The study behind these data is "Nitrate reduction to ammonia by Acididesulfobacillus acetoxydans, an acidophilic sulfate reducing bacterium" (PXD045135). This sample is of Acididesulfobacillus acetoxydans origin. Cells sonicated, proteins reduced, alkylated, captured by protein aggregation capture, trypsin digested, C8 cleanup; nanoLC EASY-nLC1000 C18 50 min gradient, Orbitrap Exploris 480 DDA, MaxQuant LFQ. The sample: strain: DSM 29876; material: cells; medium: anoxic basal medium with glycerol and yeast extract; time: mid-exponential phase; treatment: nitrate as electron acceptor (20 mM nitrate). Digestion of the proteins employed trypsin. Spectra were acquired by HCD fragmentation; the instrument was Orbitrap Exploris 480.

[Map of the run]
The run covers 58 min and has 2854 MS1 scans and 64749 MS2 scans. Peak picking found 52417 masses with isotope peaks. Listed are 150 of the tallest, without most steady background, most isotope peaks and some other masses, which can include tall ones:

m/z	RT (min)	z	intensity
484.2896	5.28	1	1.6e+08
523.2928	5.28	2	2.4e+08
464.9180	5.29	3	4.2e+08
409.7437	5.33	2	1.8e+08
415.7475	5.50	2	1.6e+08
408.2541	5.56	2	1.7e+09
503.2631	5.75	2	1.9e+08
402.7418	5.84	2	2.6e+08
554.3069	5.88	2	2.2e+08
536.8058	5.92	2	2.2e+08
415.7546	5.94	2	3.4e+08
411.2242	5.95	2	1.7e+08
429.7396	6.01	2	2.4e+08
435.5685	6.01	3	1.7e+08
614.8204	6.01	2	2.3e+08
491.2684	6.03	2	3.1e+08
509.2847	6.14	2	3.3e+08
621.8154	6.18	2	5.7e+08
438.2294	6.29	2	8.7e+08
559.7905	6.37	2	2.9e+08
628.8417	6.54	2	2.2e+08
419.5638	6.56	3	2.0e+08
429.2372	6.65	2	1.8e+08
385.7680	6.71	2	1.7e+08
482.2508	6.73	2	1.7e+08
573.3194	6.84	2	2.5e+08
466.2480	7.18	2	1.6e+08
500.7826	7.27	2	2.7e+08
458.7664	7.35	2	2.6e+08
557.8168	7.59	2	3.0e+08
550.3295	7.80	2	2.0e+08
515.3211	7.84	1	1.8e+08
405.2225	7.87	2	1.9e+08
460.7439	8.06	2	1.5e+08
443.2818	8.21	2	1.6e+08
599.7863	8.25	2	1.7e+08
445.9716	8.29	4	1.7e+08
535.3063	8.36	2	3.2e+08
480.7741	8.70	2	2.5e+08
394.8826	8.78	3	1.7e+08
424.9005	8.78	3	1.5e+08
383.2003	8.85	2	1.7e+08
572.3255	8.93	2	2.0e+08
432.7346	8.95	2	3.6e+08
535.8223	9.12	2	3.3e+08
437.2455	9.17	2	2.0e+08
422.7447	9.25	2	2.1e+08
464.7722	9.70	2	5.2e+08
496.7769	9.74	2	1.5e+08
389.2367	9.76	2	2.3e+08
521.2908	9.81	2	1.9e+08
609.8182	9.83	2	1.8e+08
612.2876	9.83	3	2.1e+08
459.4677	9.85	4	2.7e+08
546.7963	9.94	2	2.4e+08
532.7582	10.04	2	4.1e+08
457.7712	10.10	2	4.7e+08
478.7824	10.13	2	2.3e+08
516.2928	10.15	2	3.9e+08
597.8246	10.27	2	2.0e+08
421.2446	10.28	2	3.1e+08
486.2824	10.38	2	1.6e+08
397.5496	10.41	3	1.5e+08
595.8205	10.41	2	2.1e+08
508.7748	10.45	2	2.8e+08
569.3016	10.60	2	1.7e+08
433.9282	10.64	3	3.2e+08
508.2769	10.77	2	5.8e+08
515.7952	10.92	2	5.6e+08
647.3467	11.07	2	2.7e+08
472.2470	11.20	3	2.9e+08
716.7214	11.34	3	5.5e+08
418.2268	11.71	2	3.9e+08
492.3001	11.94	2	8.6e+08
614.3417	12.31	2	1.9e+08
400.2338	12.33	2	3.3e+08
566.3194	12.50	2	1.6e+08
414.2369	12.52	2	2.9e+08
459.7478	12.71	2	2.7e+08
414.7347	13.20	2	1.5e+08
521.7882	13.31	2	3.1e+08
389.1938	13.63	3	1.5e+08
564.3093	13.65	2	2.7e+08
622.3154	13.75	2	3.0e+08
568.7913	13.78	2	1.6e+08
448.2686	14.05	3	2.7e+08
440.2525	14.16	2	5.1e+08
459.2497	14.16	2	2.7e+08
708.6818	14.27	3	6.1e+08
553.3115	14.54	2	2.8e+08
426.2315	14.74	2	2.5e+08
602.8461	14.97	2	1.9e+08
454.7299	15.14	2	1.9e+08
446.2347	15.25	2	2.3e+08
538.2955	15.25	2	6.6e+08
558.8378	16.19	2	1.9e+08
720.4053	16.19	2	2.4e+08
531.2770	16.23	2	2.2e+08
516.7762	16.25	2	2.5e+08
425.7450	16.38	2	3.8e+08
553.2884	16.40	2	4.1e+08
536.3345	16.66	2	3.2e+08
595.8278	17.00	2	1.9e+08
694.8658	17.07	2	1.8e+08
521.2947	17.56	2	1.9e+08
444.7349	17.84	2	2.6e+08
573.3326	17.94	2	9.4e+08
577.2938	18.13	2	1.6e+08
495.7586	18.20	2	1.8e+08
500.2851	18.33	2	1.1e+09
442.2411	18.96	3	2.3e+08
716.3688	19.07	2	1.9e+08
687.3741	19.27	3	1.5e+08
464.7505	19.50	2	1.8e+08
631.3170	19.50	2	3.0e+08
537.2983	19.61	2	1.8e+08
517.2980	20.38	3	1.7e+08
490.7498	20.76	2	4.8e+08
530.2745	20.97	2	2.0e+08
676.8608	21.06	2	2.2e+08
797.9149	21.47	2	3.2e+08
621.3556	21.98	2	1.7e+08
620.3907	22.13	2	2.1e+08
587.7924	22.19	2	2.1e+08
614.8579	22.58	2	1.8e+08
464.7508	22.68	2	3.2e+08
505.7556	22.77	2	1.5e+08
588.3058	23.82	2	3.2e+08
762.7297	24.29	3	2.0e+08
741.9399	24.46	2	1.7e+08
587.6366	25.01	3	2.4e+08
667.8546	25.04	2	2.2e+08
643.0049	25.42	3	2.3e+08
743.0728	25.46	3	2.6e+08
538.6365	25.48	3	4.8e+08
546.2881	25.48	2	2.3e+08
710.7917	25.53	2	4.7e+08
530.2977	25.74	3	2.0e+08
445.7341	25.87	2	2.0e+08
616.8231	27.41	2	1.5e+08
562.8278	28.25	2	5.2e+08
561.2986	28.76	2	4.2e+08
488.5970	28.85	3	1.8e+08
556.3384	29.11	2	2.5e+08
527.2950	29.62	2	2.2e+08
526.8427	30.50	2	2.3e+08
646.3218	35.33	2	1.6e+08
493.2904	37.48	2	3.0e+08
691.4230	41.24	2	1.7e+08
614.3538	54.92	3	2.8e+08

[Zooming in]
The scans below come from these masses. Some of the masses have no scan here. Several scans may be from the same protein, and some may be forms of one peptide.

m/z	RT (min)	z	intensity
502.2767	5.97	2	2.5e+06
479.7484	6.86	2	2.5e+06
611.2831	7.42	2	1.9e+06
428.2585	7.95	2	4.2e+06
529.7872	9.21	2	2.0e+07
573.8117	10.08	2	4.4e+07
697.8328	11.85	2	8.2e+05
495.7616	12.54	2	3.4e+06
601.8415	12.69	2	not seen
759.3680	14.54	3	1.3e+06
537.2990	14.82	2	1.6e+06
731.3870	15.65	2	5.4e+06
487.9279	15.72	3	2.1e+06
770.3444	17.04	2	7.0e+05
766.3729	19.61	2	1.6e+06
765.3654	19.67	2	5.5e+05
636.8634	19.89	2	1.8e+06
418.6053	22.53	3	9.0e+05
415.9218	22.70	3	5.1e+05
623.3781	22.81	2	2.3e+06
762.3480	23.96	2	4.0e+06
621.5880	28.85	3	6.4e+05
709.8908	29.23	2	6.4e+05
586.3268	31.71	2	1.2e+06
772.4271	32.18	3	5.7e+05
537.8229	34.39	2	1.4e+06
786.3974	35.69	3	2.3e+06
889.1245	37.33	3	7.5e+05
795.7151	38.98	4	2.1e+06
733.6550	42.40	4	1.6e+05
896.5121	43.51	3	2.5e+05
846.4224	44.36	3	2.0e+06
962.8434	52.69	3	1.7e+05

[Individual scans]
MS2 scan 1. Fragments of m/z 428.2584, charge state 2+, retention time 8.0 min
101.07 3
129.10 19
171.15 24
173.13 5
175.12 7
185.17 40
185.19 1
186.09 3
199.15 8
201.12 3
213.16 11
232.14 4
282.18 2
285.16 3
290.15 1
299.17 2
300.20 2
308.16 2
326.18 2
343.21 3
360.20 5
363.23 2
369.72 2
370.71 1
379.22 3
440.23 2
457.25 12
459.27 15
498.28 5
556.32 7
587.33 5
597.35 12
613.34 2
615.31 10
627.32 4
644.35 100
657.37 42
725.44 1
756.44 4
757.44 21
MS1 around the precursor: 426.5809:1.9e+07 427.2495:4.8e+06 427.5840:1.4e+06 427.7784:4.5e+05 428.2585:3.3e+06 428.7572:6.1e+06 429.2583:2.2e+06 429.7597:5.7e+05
Assignment: VVTVNPAR, probability 99%
Peaks accounted for: 171.15 (a2+), 175.12 (y1+), 199.15 (b2+), 282.18 (b3-H2O+), 300.20 (b3+), 326.18 (y3-NH3+), 343.21 (y3+), 369.72 (y7-H2O++), 440.23 (y4-NH3+), 457.25 (y4+), 556.32 (y5+), 657.37 (y6+), 756.44 (y7+)

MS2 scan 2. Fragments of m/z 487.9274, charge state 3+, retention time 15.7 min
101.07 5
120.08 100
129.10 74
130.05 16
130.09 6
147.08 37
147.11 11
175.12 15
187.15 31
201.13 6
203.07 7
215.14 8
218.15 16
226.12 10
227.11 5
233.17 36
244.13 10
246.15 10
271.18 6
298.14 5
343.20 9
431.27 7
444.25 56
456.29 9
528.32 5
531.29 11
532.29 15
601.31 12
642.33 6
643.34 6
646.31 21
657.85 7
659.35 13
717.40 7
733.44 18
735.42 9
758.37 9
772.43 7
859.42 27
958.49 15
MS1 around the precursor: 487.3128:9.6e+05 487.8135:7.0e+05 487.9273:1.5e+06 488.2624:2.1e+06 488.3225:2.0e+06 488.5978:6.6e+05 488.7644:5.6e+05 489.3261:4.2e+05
Assignment: FLDKVGGVSDPEAK, probability 99%
Peaks accounted for: 120.08 (Imm-F), 129.10 (y1-H2O+), 130.09 (y1-NH3+), 147.11 (y1+), 201.13 (y2-NH3+), 203.07 (internal-SD), 218.15 (y2+), 227.11 (internal-PE), 233.17 (a2+), 244.13 (b4-NH3++), 298.14 (internal-PEA), 444.25 (y4+), 456.29 (internal-LDKV), 601.31 (y12++), 643.34 (b6-NH3+), 646.31 (y6+), 657.85 (y13++), 717.40 (b7+), 859.42 (y9+), 958.49 (y10+)

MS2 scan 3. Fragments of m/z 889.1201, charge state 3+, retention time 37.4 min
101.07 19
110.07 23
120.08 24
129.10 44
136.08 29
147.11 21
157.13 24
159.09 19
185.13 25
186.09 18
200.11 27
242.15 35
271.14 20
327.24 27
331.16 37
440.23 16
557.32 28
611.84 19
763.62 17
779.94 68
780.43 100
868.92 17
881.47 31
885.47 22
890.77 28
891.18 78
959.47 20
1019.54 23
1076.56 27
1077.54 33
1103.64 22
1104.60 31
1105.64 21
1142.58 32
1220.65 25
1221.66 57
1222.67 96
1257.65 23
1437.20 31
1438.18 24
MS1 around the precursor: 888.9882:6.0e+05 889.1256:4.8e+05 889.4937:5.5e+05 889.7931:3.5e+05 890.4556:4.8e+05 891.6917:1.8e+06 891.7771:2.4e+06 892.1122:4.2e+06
Assignment: unassigned

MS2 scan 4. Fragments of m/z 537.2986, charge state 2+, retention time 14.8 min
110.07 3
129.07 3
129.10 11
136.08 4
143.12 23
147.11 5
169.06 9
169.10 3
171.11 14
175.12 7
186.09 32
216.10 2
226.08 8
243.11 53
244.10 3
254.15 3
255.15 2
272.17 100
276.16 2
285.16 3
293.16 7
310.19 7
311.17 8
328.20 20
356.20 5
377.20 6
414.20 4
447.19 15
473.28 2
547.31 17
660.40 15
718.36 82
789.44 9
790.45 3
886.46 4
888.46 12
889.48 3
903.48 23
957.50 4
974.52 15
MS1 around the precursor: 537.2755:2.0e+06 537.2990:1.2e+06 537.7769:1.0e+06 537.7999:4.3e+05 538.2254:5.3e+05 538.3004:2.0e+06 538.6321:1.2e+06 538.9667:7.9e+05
Assignment: VANELGLTEK, probability 99%
Peaks accounted for: 129.10 (y1-H2O+), 143.12 (a2+), 147.11 (y1+), 171.11 (b2+), 276.16 (y2+), 285.16 (b3+), 377.20 (y3+), 414.20 (b4+), 547.31 (y5+), 660.40 (y6+), 789.44 (y7+), 886.46 (y8-NH3+), 903.48 (y8+), 957.50 (y9-NH3+), 974.52 (y9+)

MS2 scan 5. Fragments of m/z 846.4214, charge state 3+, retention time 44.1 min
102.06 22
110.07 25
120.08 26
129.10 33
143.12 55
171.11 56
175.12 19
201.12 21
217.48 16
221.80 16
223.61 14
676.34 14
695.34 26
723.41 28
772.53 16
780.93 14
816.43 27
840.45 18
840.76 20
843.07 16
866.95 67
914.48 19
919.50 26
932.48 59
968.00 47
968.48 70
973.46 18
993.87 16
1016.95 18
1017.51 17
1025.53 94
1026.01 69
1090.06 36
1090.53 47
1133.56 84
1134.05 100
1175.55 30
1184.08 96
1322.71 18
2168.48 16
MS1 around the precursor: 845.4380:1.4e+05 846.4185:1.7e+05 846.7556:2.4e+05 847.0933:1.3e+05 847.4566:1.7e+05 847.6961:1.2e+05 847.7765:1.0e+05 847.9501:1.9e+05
Assignment: AVTSEDAMTADWARLPYELLER, probability 90%
Peaks accounted for: 102.06 (Imm-E), 143.12 (a2+), 171.11 (b2+), 175.12 (y1+), 201.12 (internal-VT), 723.41 (y11++), 780.93 (y12++), 816.43 (y13++), 840.76 (prec-NH3+++), 866.95 (y14++), 919.50 (y7+), 932.48 (y15++), 968.00 (y16++), 1025.53 (y17++), 1090.06 (y18++), 1133.56 (y19++), 1175.55 (y20-NH3++), 1184.08 (y20++)

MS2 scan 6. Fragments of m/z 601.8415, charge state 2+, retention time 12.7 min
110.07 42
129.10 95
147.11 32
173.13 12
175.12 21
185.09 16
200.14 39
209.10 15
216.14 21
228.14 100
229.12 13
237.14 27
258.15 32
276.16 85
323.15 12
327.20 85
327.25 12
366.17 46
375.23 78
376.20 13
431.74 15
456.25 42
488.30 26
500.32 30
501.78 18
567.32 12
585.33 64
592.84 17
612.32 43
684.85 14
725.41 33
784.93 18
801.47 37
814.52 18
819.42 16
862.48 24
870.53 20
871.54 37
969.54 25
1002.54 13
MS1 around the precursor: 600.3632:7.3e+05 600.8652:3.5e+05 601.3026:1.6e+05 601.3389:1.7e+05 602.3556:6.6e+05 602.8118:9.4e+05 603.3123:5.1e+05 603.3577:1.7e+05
Assignment: AGVLHLHVGGSR, probability 90%
Peaks accounted for: 110.07 (Imm-H), 175.12 (y1+), 200.14 (a3+), 228.14 (b3+), 376.20 (y4+), 431.74 (y8++), 592.84 (prec-H2O++), 612.32 (y6+), 725.41 (y7+), 862.48 (y8+)

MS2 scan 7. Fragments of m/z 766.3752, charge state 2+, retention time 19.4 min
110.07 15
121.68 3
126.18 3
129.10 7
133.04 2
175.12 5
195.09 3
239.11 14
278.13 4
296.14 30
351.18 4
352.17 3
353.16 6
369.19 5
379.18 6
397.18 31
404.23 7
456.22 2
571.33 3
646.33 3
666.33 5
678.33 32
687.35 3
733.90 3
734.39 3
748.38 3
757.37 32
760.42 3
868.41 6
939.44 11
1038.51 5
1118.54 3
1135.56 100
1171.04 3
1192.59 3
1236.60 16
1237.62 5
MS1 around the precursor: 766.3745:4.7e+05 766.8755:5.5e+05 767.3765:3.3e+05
Assignment: TGHTPVAAMFDQTR, probability 99%
Peaks accounted for: 110.07 (Imm-H), 175.12 (y1+), 195.09 (internal-GH), 239.11 (internal-HT), 278.13 (b3-H2O+), 296.14 (b3+), 369.19 (a4+), 379.18 (b4-H2O+), 397.18 (b4+), 404.23 (y3+), 646.33 (b7-H2O+), 666.33 (y5+), 678.33 (y12-H2O++), 757.37 (prec-H2O++), 868.41 (y7+), 939.44 (y8+), 1038.51 (y9+), 1118.54 (y10-NH3+), 1135.56 (y10+), 1236.60 (y11+)

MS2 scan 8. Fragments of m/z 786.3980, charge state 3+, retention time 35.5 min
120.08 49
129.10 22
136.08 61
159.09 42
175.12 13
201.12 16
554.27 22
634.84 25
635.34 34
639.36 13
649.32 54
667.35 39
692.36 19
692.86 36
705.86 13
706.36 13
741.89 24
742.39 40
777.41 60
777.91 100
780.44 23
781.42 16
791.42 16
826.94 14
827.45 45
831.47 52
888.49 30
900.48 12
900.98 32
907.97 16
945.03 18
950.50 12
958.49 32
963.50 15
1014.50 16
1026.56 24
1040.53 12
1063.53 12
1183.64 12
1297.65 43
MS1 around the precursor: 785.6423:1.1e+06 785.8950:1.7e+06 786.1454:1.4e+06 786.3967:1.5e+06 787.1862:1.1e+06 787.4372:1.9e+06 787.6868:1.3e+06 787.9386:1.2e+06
Assignment: EVWQSFAVLPSVHSVGVMGDGR, probability 90%
Peaks accounted for: 120.08 (Imm-F), 159.09 (Imm-W), 175.12 (y1+), 201.12 (a2+), 649.32 (y13++), 705.86 (y14++), 706.36 (y14++ iso1), 907.97 (y18++), 963.50 (y19-NH3++), 1014.50 (y10+), 1063.53 (b20++), 1297.65 (y13+)

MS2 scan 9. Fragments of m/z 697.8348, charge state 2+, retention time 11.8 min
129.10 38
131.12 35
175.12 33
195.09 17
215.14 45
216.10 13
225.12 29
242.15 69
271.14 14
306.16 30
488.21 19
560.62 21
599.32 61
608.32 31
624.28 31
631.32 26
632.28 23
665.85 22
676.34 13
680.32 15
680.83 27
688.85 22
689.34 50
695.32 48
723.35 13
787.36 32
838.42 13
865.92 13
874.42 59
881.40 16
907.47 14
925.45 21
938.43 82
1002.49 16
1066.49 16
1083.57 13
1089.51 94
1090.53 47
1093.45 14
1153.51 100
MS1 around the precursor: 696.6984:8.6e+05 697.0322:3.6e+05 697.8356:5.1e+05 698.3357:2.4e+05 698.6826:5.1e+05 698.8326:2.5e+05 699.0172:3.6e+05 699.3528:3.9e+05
Assignment: IQSQGWANM[+15.9949]TSR, probability 99%
Peaks accounted for: 175.12 (y1+), 225.12 (b2-NH3+), 242.15 (b2+), 624.28 (y5+), 631.32 (y6-CH4SO+), 632.28 (y11-H2O++), 695.32 (y6+), 874.42 (y8-CH4SO+), 881.40 (y7+), 938.43 (y8+), 1066.49 (y9+), 1089.51 (y10-CH4SO+), 1153.51 (y10+)

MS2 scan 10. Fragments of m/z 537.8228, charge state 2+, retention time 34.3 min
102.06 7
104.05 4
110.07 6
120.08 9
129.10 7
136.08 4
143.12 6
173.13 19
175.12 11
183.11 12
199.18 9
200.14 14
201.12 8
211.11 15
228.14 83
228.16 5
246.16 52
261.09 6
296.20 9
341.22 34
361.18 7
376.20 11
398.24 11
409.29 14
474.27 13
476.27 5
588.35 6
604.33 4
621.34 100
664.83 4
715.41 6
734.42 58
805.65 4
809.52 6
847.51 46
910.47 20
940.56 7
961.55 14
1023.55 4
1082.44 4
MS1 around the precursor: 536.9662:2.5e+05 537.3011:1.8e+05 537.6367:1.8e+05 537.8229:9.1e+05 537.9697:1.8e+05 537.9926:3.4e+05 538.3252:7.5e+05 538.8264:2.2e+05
Assignment: LNLIFIDAR, probability 99%
Peaks accounted for: 120.08 (Imm-F), 175.12 (y1+), 200.14 (a2+), 211.11 (b2-NH3+), 228.14 (b2+), 246.16 (y2+), 341.22 (b3+), 361.18 (y3+), 474.27 (y4+), 621.34 (y5+), 734.42 (y6+), 847.51 (y7+), 961.55 (y8+)

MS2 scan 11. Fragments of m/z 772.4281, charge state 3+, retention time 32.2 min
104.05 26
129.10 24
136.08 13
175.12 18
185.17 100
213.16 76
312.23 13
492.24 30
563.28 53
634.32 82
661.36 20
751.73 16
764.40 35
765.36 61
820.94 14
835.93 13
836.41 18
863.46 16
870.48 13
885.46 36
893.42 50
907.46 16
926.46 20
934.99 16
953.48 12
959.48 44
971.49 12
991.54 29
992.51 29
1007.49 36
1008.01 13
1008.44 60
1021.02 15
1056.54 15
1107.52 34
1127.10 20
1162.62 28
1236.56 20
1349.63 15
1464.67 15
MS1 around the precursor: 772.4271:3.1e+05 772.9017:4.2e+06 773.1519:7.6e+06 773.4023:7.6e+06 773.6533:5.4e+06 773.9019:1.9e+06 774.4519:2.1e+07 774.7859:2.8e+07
Assignment: unidentified
Some peaks fit a peptide that may have been co-isolated: IVVAYDKTGKPITTHDLEVDGAMAAWMR, 4+, precursor 772.90. Ions: 175.12 (y1+), 213.16 (b2+), 312.23 (b3+), 492.24 (y3+), 563.28 (y4+), 634.32 (y5+), 765.36 (y6+), 893.42 (y8+), 1008.44 (y9+), 1349.63 (y12+), 1464.67 (y13+)

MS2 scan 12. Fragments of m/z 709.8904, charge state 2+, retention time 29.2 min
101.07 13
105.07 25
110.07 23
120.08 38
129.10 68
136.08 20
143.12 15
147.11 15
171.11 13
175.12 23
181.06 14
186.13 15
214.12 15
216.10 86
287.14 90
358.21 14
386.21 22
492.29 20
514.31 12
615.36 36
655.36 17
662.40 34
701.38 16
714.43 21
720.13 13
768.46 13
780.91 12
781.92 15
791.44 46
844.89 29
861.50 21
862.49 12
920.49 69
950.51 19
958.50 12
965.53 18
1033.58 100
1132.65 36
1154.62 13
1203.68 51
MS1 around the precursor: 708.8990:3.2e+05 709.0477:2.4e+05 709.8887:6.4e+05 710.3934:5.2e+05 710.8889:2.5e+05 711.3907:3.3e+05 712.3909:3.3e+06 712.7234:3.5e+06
Assignment: SQAVLEEGIVFAR, probability 99%
Peaks accounted for: 101.07 (Imm-Q), 120.08 (Imm-F), 143.12 (internal-AV-CO), 171.11 (internal-AV), 175.12 (y1+), 216.10 (b2+), 287.14 (b3+), 358.21 (a4+), 386.21 (b4+), 492.29 (y4+), 662.40 (y6+), 701.38 (prec-NH3++), 791.44 (y7+), 920.49 (y8+), 1033.58 (y9+), 1132.65 (y10+), 1203.68 (y11+)

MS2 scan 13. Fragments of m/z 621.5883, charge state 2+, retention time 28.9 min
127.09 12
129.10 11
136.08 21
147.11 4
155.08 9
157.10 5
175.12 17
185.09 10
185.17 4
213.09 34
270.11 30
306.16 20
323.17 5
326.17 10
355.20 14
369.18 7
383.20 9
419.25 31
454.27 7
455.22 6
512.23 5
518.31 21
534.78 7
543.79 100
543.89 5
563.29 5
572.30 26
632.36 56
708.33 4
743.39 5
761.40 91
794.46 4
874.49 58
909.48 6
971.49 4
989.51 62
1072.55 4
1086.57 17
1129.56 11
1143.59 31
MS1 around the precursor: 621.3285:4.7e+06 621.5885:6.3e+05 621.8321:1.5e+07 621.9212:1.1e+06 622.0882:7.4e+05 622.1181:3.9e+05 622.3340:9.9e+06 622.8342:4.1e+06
Assignment: unassigned
Some peaks fit a peptide that may have been co-isolated: VGPDLENVIMR, 2+, precursor 621.83. Ions: 157.10 (b2+), 175.12 (y1+), 306.16 (y2+), 419.25 (y3+), 518.31 (y4+), 632.36 (y5+), 761.40 (y6+), 874.49 (y7+), 989.51 (y8+), 1143.59 (y10+)

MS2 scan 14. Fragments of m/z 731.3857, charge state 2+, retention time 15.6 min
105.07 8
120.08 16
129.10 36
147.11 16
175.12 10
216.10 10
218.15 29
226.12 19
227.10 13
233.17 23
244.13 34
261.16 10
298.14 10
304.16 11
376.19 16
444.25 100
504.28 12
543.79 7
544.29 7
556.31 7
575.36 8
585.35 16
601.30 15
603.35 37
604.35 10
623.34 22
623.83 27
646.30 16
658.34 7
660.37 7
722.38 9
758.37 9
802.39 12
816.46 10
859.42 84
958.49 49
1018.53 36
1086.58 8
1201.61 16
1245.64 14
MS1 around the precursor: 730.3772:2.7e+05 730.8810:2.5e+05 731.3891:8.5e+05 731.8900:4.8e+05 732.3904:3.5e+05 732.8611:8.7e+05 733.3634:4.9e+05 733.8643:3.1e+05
Same neutral mass as scan 2, at another charge and at about the same time. The peaks in common include that scan's y1+, y2+, y4+, y6+, y9+, y10+ and y12++.
Assignment: FLDKVGGVSDPEAK, probability 99%
Peaks accounted for: 120.08 (Imm-F), 129.10 (y1-H2O+), 147.11 (y1+), 218.15 (y2+), 233.17 (a2+), 244.13 (internal-DK), 261.16 (b2+), 298.14 (internal-PEA), 376.19 (b3+), 444.25 (y4+), 504.28 (b4+), 543.79 (y11++), 544.29 (y11++ iso1), 575.36 (a5+), 585.35 (b5-H2O+), 601.30 (y12++), 603.35 (b5+), 646.30 (y6+), 658.34 (b13++), 660.37 (b6+), 722.38 (prec-H2O++), 802.39 (y8+), 816.46 (b8+), 859.42 (y9+), 958.49 (y10+), 1018.53 (b10+), 1086.58 (y11+), 1201.61 (y12+)

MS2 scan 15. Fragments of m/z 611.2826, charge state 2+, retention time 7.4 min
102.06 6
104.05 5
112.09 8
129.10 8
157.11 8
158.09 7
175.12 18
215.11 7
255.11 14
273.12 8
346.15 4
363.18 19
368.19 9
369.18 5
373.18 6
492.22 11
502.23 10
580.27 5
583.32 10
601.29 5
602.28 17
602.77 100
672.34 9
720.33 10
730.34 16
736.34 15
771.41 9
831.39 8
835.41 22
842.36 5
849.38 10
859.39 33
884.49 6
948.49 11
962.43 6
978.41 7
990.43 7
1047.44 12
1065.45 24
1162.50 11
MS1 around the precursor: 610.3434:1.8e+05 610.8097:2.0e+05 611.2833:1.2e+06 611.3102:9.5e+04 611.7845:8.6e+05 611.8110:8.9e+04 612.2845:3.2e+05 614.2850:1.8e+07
Assignment: RSEEVEEMGR, probability 99%
Peaks accounted for: 102.06 (Imm-E), 104.05 (Imm-M), 112.09 (Imm-R-NH3), 157.11 (y1-H2O+), 158.09 (y1-NH3+), 175.12 (y1+), 215.11 (y2-NH3+), 346.15 (y3-NH3+), 363.18 (y3+), 373.18 (b3+), 492.22 (y4+), 502.23 (b4+), 601.29 (b5+), 602.28 (prec-H2O++), 602.77 (prec-NH3++), 720.33 (y6+), 730.34 (b6+), 831.39 (a7+), 842.36 (b7-NH3+), 849.38 (y7+), 859.39 (b7+), 962.43 (a8+), 978.41 (y8+), 990.43 (b8+), 1047.44 (b9+), 1065.45 (y9+)

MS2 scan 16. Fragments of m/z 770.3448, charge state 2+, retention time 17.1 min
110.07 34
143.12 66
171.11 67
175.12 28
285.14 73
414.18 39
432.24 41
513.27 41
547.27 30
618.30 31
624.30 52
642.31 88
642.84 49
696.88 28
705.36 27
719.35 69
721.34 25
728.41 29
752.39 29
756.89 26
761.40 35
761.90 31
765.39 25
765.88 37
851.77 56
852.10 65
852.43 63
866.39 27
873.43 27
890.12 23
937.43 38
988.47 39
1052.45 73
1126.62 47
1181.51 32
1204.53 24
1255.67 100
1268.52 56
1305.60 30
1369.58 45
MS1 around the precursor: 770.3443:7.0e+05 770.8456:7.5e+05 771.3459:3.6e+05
Assignment: AVTSEDAM[+15.9949]TADWAR, probability 99%
Peaks accounted for: 143.12 (a2+), 171.11 (b2+), 175.12 (y1+), 432.24 (y3+), 547.27 (y4+), 618.30 (y5+), 719.35 (y6+), 866.39 (y7+), 873.43 (y8-CH4SO+), 937.43 (y8+), 1052.45 (y9+), 1181.51 (y10+), 1204.53 (y11-CH4SO+), 1268.52 (y11+), 1369.58 (y12+)
Looks chimeric with: FHEADLVQTGPAVR, 2+, precursor 770.41. Ions: 285.14 (b2+), 414.18 (b3+), 728.41 (y7+), 1126.62 (y11+), 1255.67 (y12+)

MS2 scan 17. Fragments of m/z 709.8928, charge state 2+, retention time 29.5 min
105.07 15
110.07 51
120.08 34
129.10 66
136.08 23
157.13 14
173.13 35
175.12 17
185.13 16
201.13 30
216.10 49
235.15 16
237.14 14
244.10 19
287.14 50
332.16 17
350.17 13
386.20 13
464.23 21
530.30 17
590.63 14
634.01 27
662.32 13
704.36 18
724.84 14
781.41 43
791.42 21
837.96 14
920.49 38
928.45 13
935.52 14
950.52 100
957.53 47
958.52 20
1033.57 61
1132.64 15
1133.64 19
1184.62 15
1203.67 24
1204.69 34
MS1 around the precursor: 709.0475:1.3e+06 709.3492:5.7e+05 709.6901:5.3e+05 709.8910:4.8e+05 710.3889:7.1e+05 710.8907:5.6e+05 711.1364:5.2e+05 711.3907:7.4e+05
Same precursor as scan 12 and at about the same time. Recurring here: scan 12's b2+, b3+, b4+, y1+, y8+, y9+, y10+ and y11+.
Assignment: SQAVLEEGIVFAR, probability 90%
Peaks accounted for: 120.08 (Imm-F), 175.12 (y1+), 216.10 (b2+), 287.14 (b3+), 386.20 (b4+), 920.49 (y8+), 1033.57 (y9+), 1132.64 (y10+), 1133.64 (y10+ iso1), 1203.67 (y11+)

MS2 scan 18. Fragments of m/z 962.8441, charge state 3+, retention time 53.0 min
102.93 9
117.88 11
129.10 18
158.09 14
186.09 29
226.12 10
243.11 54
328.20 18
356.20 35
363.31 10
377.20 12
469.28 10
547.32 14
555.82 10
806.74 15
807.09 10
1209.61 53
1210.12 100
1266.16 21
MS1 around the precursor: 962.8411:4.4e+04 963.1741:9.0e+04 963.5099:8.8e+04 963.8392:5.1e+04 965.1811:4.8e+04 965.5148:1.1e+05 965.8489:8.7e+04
Assignment: NAGILPQSVLDDFKWEVANELGLTEK, probability 60%
Peaks accounted for: 129.10 (y1-H2O+), 158.09 (a2+), 186.09 (b2+), 243.11 (b3+), 328.20 (a4+), 356.20 (b4+), 377.20 (y3+), 469.28 (b5+), 547.32 (y5+), 1209.61 (y21++), 1210.12 (y21++ iso1), 1266.16 (y22++)

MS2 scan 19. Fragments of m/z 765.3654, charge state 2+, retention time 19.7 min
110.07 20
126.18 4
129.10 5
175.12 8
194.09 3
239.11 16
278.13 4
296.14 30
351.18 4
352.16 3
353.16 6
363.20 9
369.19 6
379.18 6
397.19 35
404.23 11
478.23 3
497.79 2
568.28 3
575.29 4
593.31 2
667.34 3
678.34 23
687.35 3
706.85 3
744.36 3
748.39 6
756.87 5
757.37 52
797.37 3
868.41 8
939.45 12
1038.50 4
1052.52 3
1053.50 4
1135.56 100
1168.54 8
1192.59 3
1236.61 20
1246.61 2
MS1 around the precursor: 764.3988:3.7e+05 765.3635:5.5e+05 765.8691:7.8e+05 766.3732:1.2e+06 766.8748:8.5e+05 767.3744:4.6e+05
Assignment: TGHTPVAAM[+15.9949]FD[-18.0106]QTR, probability 15% or TGHT[-18.0106]P[+15.9949]VAAMFDQTR, probability 10% or TGHTPVAAM[+15.9949]FDQT[-18.0106]R, probability 5%
Peaks accounted for (best match): 110.07 (Imm-H), 175.12 (y1+), 278.13 (b3-H2O+), 296.14 (b3+), 369.19 (a4+), 379.18 (b4-H2O+), 397.19 (b4+), 404.23 (y3+), 593.31 (b6+)

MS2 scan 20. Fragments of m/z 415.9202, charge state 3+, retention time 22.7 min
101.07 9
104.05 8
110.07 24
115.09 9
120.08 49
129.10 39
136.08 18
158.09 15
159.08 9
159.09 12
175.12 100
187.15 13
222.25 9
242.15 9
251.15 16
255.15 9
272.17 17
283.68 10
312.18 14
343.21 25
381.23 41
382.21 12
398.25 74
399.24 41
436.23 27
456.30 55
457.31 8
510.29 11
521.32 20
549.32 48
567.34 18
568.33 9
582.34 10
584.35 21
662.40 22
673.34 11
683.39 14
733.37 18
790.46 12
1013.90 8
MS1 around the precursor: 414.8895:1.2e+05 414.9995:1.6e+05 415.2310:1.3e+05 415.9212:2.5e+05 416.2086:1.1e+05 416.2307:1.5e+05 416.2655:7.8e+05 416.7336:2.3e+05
Assignment: HLQGLLQIAPR, probability 99%
Peaks accounted for: 101.07 (Imm-Q), 110.07 (Imm-H), 158.09 (y1-NH3+), 175.12 (y1+), 242.15 (internal-LQ), 251.15 (b2+), 255.15 (y2-NH3+), 272.17 (y2+), 343.21 (y3+), 436.23 (b4+), 456.30 (y4+), 521.32 (a5+), 549.32 (b5+), 584.35 (y5+), 662.40 (b6+), 790.46 (b7+)

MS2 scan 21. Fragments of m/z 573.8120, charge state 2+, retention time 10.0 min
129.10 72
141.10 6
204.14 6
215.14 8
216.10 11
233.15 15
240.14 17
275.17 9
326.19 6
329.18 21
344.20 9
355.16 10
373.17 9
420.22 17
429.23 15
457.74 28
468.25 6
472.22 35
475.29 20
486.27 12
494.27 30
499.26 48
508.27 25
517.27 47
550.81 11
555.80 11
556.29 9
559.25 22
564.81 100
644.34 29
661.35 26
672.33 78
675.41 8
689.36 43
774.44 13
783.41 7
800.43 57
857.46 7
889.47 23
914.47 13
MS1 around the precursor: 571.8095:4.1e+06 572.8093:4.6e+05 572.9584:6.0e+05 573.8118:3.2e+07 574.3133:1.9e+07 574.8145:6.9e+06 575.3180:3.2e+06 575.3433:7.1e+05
Assignment: RAEDSLKGGTL, probability 99%
Peaks accounted for: 215.14 (y2-H2O+), 216.10 (internal-GGT), 233.15 (y2+), 329.18 (y4-H2O+), 344.20 (internal-KGGT), 420.22 (b8-H2O++), 429.23 (b8++), 457.74 (b9++), 472.22 (b4+), 475.29 (y5+), 499.26 (b10-H2O++), 508.27 (b10++), 559.25 (b5+), 564.81 (prec-H2O++), 644.34 (a6+), 672.33 (b6+), 675.41 (y7+), 783.41 (b7-NH3+), 800.43 (b7+), 857.46 (b8+), 914.47 (b9+)

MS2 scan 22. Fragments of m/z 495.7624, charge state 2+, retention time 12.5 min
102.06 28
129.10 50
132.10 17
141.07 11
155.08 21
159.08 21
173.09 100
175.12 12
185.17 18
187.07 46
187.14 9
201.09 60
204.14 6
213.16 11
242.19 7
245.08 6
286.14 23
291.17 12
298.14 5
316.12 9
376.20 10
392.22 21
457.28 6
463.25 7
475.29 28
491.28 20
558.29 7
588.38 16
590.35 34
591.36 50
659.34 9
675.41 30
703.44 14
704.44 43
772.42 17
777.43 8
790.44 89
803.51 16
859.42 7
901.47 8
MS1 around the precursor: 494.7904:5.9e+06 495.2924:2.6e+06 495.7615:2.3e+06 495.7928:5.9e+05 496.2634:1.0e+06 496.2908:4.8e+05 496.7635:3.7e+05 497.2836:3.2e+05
Against scan 21, the neutral mass is about 156.10 Da lighter. Shared peaks include that scan's y5+ and y7+. Moved by the same mass: scan 21's b4+ to 316.12 (b3+ here).
Assignment: AEDSLKGGTL, probability 99%
Peaks accounted for: 102.06 (Imm-E), 132.10 (y1+), 141.07 (internal-GT-H2O), 159.08 (internal-GT), 173.09 (a2+), 201.09 (b2+), 242.19 (internal-LK), 245.08 (internal-ED), 316.12 (b3+), 457.28 (y5-H2O+), 475.29 (y5+), 588.38 (y6+), 675.41 (y7+), 772.42 (y8-H2O+), 790.44 (y8+), 859.42 (b9+), 901.47 (y9-H2O+)
Looks chimeric with: GEVIVVTSGK, 2+, precursor 494.79. Ions: 187.07 (b2+), 204.14 (y2+), 286.14 (b3+), 291.17 (y3+), 392.22 (y4+), 491.28 (y5+), 590.35 (y6+), 703.44 (y7+)

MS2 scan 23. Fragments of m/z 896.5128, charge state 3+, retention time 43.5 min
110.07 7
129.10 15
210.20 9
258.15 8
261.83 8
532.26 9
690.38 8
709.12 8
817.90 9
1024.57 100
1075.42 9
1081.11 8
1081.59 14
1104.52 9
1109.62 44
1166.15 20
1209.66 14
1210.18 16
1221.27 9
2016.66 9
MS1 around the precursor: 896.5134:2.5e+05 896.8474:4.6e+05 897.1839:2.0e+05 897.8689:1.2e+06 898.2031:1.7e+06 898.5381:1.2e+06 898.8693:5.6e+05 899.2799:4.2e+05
Assignment: VGLSLGLPEEVVWRQPFPGPGLAIR, probability 60%
Peaks accounted for: 129.10 (a2+), 258.15 (internal-GLS), 1024.57 (y18++), 1081.11 (y19++), 1109.62 (y20++)

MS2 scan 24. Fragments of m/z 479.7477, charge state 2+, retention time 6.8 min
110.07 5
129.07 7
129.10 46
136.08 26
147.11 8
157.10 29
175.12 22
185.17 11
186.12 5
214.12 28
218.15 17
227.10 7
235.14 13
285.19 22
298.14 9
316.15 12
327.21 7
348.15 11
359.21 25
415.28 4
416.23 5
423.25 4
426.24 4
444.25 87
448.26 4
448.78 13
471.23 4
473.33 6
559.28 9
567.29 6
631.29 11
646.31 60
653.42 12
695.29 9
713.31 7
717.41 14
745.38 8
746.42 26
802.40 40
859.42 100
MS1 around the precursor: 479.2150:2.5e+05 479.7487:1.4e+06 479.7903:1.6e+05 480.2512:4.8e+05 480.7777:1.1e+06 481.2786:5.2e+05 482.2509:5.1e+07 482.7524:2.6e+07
Compared with scan 14, this peptide measures about 503.28 Da lighter. Recurring here: that scan's y1+, y2+, y4+, y6+, y8+ and y9+. Shifted by that mass: scan 14's b6+ to 157.10 (b2+ here).
Assignment: VGGVSDPEAK, probability 99%
Peaks accounted for: 129.10 (a2+), 147.11 (y1+), 157.10 (b2+), 186.12 (a3+), 214.12 (b3+), 218.15 (y2+), 227.10 (internal-PE), 298.14 (internal-PEA), 426.24 (y4-H2O+), 444.25 (y4+), 471.23 (prec-NH3++), 559.28 (y5+), 646.31 (y6+), 745.38 (y7+), 802.40 (y8+), 859.42 (y9+)

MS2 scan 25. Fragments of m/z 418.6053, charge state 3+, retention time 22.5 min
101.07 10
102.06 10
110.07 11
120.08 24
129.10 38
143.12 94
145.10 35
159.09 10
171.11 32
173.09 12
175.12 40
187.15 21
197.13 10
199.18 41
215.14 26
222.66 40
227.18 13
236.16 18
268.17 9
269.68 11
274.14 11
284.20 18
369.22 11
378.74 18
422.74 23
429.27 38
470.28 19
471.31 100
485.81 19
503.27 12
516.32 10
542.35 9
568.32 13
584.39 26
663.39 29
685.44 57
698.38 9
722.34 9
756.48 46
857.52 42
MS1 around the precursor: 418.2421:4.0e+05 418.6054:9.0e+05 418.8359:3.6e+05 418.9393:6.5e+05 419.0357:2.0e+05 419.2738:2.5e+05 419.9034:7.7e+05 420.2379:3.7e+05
Assignment: GLLLTATLPAKR, probability 99%
Peaks accounted for: 143.12 (a2+), 145.10 (internal-TA-CO), 171.11 (b2+), 173.09 (internal-TA), 175.12 (y1+), 187.15 (internal-LT-CO), 197.13 (internal-LT-H2O), 199.18 (internal-LL-CO), 215.14 (internal-LT), 227.18 (internal-LL), 236.16 (y4++), 274.14 (internal-TAT), 284.20 (b3+), 378.74 (y7++), 429.27 (y8++), 471.31 (y4+), 485.81 (y9++), 542.35 (y10++), 584.39 (y5+), 685.44 (y6+), 756.48 (y7+), 857.52 (y8+)

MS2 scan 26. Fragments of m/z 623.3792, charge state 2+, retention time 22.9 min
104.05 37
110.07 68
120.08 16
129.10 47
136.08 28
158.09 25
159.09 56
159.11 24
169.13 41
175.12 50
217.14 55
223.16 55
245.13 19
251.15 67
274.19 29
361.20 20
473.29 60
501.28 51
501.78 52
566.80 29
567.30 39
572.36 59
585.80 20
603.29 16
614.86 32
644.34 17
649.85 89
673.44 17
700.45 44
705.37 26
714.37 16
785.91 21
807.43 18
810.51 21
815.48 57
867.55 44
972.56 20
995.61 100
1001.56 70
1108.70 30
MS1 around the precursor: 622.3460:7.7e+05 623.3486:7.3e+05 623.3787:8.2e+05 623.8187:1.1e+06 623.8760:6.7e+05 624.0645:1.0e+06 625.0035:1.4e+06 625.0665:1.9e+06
Assignment: HLQGLLQIAPR, probability 99%
Peaks accounted for: 110.07 (Imm-H), 158.09 (y1-NH3+), 175.12 (y1+), 223.16 (a2+), 251.15 (b2+), 361.20 (b3-H2O+), 867.55 (y8+), 995.61 (y9+), 1108.70 (y10+)

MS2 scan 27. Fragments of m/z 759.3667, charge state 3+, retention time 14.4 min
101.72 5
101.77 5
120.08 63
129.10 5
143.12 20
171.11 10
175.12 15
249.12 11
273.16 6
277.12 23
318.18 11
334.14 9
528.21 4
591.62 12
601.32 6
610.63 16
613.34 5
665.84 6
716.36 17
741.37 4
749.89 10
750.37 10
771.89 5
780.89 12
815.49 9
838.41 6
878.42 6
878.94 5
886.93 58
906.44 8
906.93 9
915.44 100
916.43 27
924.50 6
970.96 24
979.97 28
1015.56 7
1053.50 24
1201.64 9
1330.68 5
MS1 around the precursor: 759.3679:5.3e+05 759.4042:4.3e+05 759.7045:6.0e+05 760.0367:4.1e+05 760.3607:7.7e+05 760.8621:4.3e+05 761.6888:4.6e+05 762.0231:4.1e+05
Assignment: GLFEGPDETEGEAEGNKNVKR, probability 99%
Peaks accounted for: 120.08 (Imm-F), 143.12 (a2+), 171.11 (b2+), 175.12 (y1+), 249.12 (internal-FE-CO), 277.12 (internal-FE), 318.18 (b3+), 334.14 (internal-FEG), 601.32 (y11++), 665.84 (y12++), 716.36 (y13++), 771.89 (y14-H2O++), 780.89 (y14++), 815.49 (y7+), 838.41 (y15++), 878.42 (y16-NH3++), 886.93 (y16++), 906.44 (y17-H2O++), 906.93 (y17-NH3++), 915.44 (y17++), 970.96 (y18-H2O++), 979.97 (y18++), 1015.56 (y9+), 1053.50 (y19++), 1201.64 (y11+), 1330.68 (y12+)

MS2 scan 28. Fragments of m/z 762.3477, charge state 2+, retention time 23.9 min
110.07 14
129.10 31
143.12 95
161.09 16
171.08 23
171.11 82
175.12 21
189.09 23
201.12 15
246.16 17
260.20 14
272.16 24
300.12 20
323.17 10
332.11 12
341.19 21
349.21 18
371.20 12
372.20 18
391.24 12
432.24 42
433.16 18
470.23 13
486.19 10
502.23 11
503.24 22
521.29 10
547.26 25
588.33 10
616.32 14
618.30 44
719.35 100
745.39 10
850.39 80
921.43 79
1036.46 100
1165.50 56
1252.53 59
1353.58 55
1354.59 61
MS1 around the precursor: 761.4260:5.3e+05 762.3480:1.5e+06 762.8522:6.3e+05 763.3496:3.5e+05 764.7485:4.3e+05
Compared with scan 16, this peptide measures about 15.99 Da lighter. Recurring here: scan 16's b2+, y1+, y3+, y4+, y5+ and y6+. Moved by the same mass: that scan's y7+ to 850.39, y8+ to 921.43, y9+ to 1036.46, y10+ to 1165.50, y11+ to 1252.53.
Assignment: AVTSEDAMTADWAR, probability 99%
Peaks accounted for: 143.12 (a2+), 161.09 (internal-TS-CO), 171.08 (internal-TS-H2O), 171.11 (b2+), 175.12 (y1+), 189.09 (internal-TS), 201.12 (internal-VT), 246.16 (y2+), 272.16 (b3+), 332.11 (internal-SED), 341.19 (b4-H2O+), 432.24 (y3+), 433.16 (internal-TSED), 470.23 (b5-H2O+), 547.26 (y4+), 618.30 (y5+), 719.35 (y6+), 850.39 (y7+), 921.43 (y8+), 1036.46 (y9+), 1165.50 (y10+), 1252.53 (y11+), 1353.58 (y12+), 1354.59 (y12+ iso1)

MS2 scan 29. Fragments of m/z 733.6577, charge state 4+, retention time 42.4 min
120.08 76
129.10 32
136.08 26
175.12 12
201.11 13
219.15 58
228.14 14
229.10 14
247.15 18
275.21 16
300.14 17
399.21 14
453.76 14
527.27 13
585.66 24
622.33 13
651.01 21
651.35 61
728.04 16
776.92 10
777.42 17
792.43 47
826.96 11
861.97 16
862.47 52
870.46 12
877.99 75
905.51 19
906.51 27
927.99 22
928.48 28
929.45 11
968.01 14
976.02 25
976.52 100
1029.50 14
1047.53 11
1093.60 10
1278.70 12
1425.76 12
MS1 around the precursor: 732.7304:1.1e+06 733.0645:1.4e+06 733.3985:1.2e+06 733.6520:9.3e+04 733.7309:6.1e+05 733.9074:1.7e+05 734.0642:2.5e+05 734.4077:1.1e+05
Assignment: no reliable match

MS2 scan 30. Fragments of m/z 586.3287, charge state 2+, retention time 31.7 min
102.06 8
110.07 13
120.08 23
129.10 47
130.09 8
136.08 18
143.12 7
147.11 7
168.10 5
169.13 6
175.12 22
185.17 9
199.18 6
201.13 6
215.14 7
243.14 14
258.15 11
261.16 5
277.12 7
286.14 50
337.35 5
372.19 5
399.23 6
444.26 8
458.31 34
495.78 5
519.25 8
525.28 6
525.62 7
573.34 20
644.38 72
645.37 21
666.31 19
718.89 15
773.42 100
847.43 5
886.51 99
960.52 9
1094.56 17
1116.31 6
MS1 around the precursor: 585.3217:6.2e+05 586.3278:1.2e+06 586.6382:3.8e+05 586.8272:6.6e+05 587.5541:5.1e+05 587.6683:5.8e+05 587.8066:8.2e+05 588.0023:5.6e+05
Assignment: DGILEADGLLR, probability 90%
Peaks accounted for: 102.06 (Imm-E), 175.12 (y1+), 215.14 (internal-LE-CO), 243.14 (internal-LE), 258.15 (a3+), 286.14 (b3+), 399.23 (b4+), 458.31 (y4+), 573.34 (y5+), 644.38 (y6+), 773.42 (y7+), 886.51 (y8+)

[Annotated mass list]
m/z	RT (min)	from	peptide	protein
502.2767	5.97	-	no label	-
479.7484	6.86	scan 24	VGGVSDPEAK	guaA
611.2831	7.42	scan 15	RSEEVEEMGR	gpsA
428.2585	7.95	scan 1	VVTVNPAR	Isoaspartyl dipeptidase (A0A8S0WFH6)
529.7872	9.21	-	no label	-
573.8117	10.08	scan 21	RAEDSLKGGTL	Small acid-soluble spore protein, alpha/beta-type, conserved site (A0A8S0Y2W3)
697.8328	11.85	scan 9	IQSQGWANM[+15.9949]TSR	Small acid-soluble spore protein, alpha/beta-type, conserved site (A0A8S0Y2W3)
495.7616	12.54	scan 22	AEDSLKGGTL	Small acid-soluble spore protein, alpha/beta-type, conserved site (A0A8S0Y2W3)
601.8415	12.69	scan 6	AGVLHLHVGGSR	Isoaspartyl dipeptidase (A0A8S0WFH6)
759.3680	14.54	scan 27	GLFEGPDETEGEAEGNKNVKR	Carbamoyltransferase (A0A8S0W3G1)
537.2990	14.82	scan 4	VANELGLTEK	Small acid-soluble spore protein, alpha/beta-type, conserved site (A0A8S0Y2W3)
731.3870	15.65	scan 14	FLDKVGGVSDPEAK	guaA
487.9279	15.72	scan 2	FLDKVGGVSDPEAK	guaA
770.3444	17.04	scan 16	AVTSEDAM[+15.9949]TADWAR	guaA
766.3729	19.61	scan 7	TGHTPVAAMFDQTR	guaA
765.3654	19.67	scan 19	TGHTPVAAM[+15.9949]FD[-18.0106]QTR (only a guess)	guaA, if the peptide is right
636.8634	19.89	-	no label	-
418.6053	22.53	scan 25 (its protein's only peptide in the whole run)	GLLLTATLPAKR	Glycoside hydrolase 18 (A0A8S0X4R0) (rests on one peptide)
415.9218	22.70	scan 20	HLQGLLQIAPR	Carbamoyltransferase (A0A8S0W3G1)
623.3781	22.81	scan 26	HLQGLLQIAPR	Carbamoyltransferase (A0A8S0W3G1)
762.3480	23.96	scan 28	AVTSEDAMTADWAR	guaA
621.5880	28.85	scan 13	no label	-
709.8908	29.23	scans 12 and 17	SQAVLEEGIVFAR	Isoaspartyl dipeptidase (A0A8S0WFH6)
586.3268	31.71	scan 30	DGILEADGLLR	Carbamoyltransferase (A0A8S0W3G1)
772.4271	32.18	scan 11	no label	-
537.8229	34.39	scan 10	LNLIFIDAR	guaA
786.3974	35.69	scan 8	EVWQSFAVLPSVHSVGVMGDGR	guaA
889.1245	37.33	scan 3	no label	-
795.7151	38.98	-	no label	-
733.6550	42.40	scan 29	no label	-
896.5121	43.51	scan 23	VGLSLGLPEEVVWRQPFPGPGLAIR (uncertain)	guaA, if the peptide is right
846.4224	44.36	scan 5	AVTSEDAMTADWARLPYELLER	guaA
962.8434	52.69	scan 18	NAGILPQSVLDDFKWEVANELGLTEK (uncertain)	Small acid-soluble spore protein, alpha/beta-type, conserved site (A0A8S0Y2W3), if the peptide is right

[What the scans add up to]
- Scans 1, 6, 12 and 17: 3 peptides of Isoaspartyl dipeptidase (DEACI_1380, A0A8S0WFH6). These scans cover residues 200-211, 239-251 and 342-349 of its 402 residues.
- Scans 2, 5, 7, 8, 10, 14, 16, 24 and 28: 7 peptides of GMP synthase [glutamine-hydrolyzing] (guaA, A0A8S0VWK5). These scans cover residues 151-164, 274-282, 285-298, 431-452 and 462-483 of its 513 residues. Scans 19 and 23 may belong here too.
- Scans 4, 9, 21 and 22: 4 peptides of Small acid-soluble spore protein, alpha/beta-type, conserved site (DEACI_1939, A0A8S0Y2W3). These scans cover residues 24-45 and 65-75 of its 75 residues. Scan 18 may belong here too.
- Scans 20, 26, 27 and 30: 3 peptides of Carbamoyltransferase (DEACI_1593, A0A8S0W3G1). These scans cover residues 449-459, 477-497 and 734-744 of its 844 residues.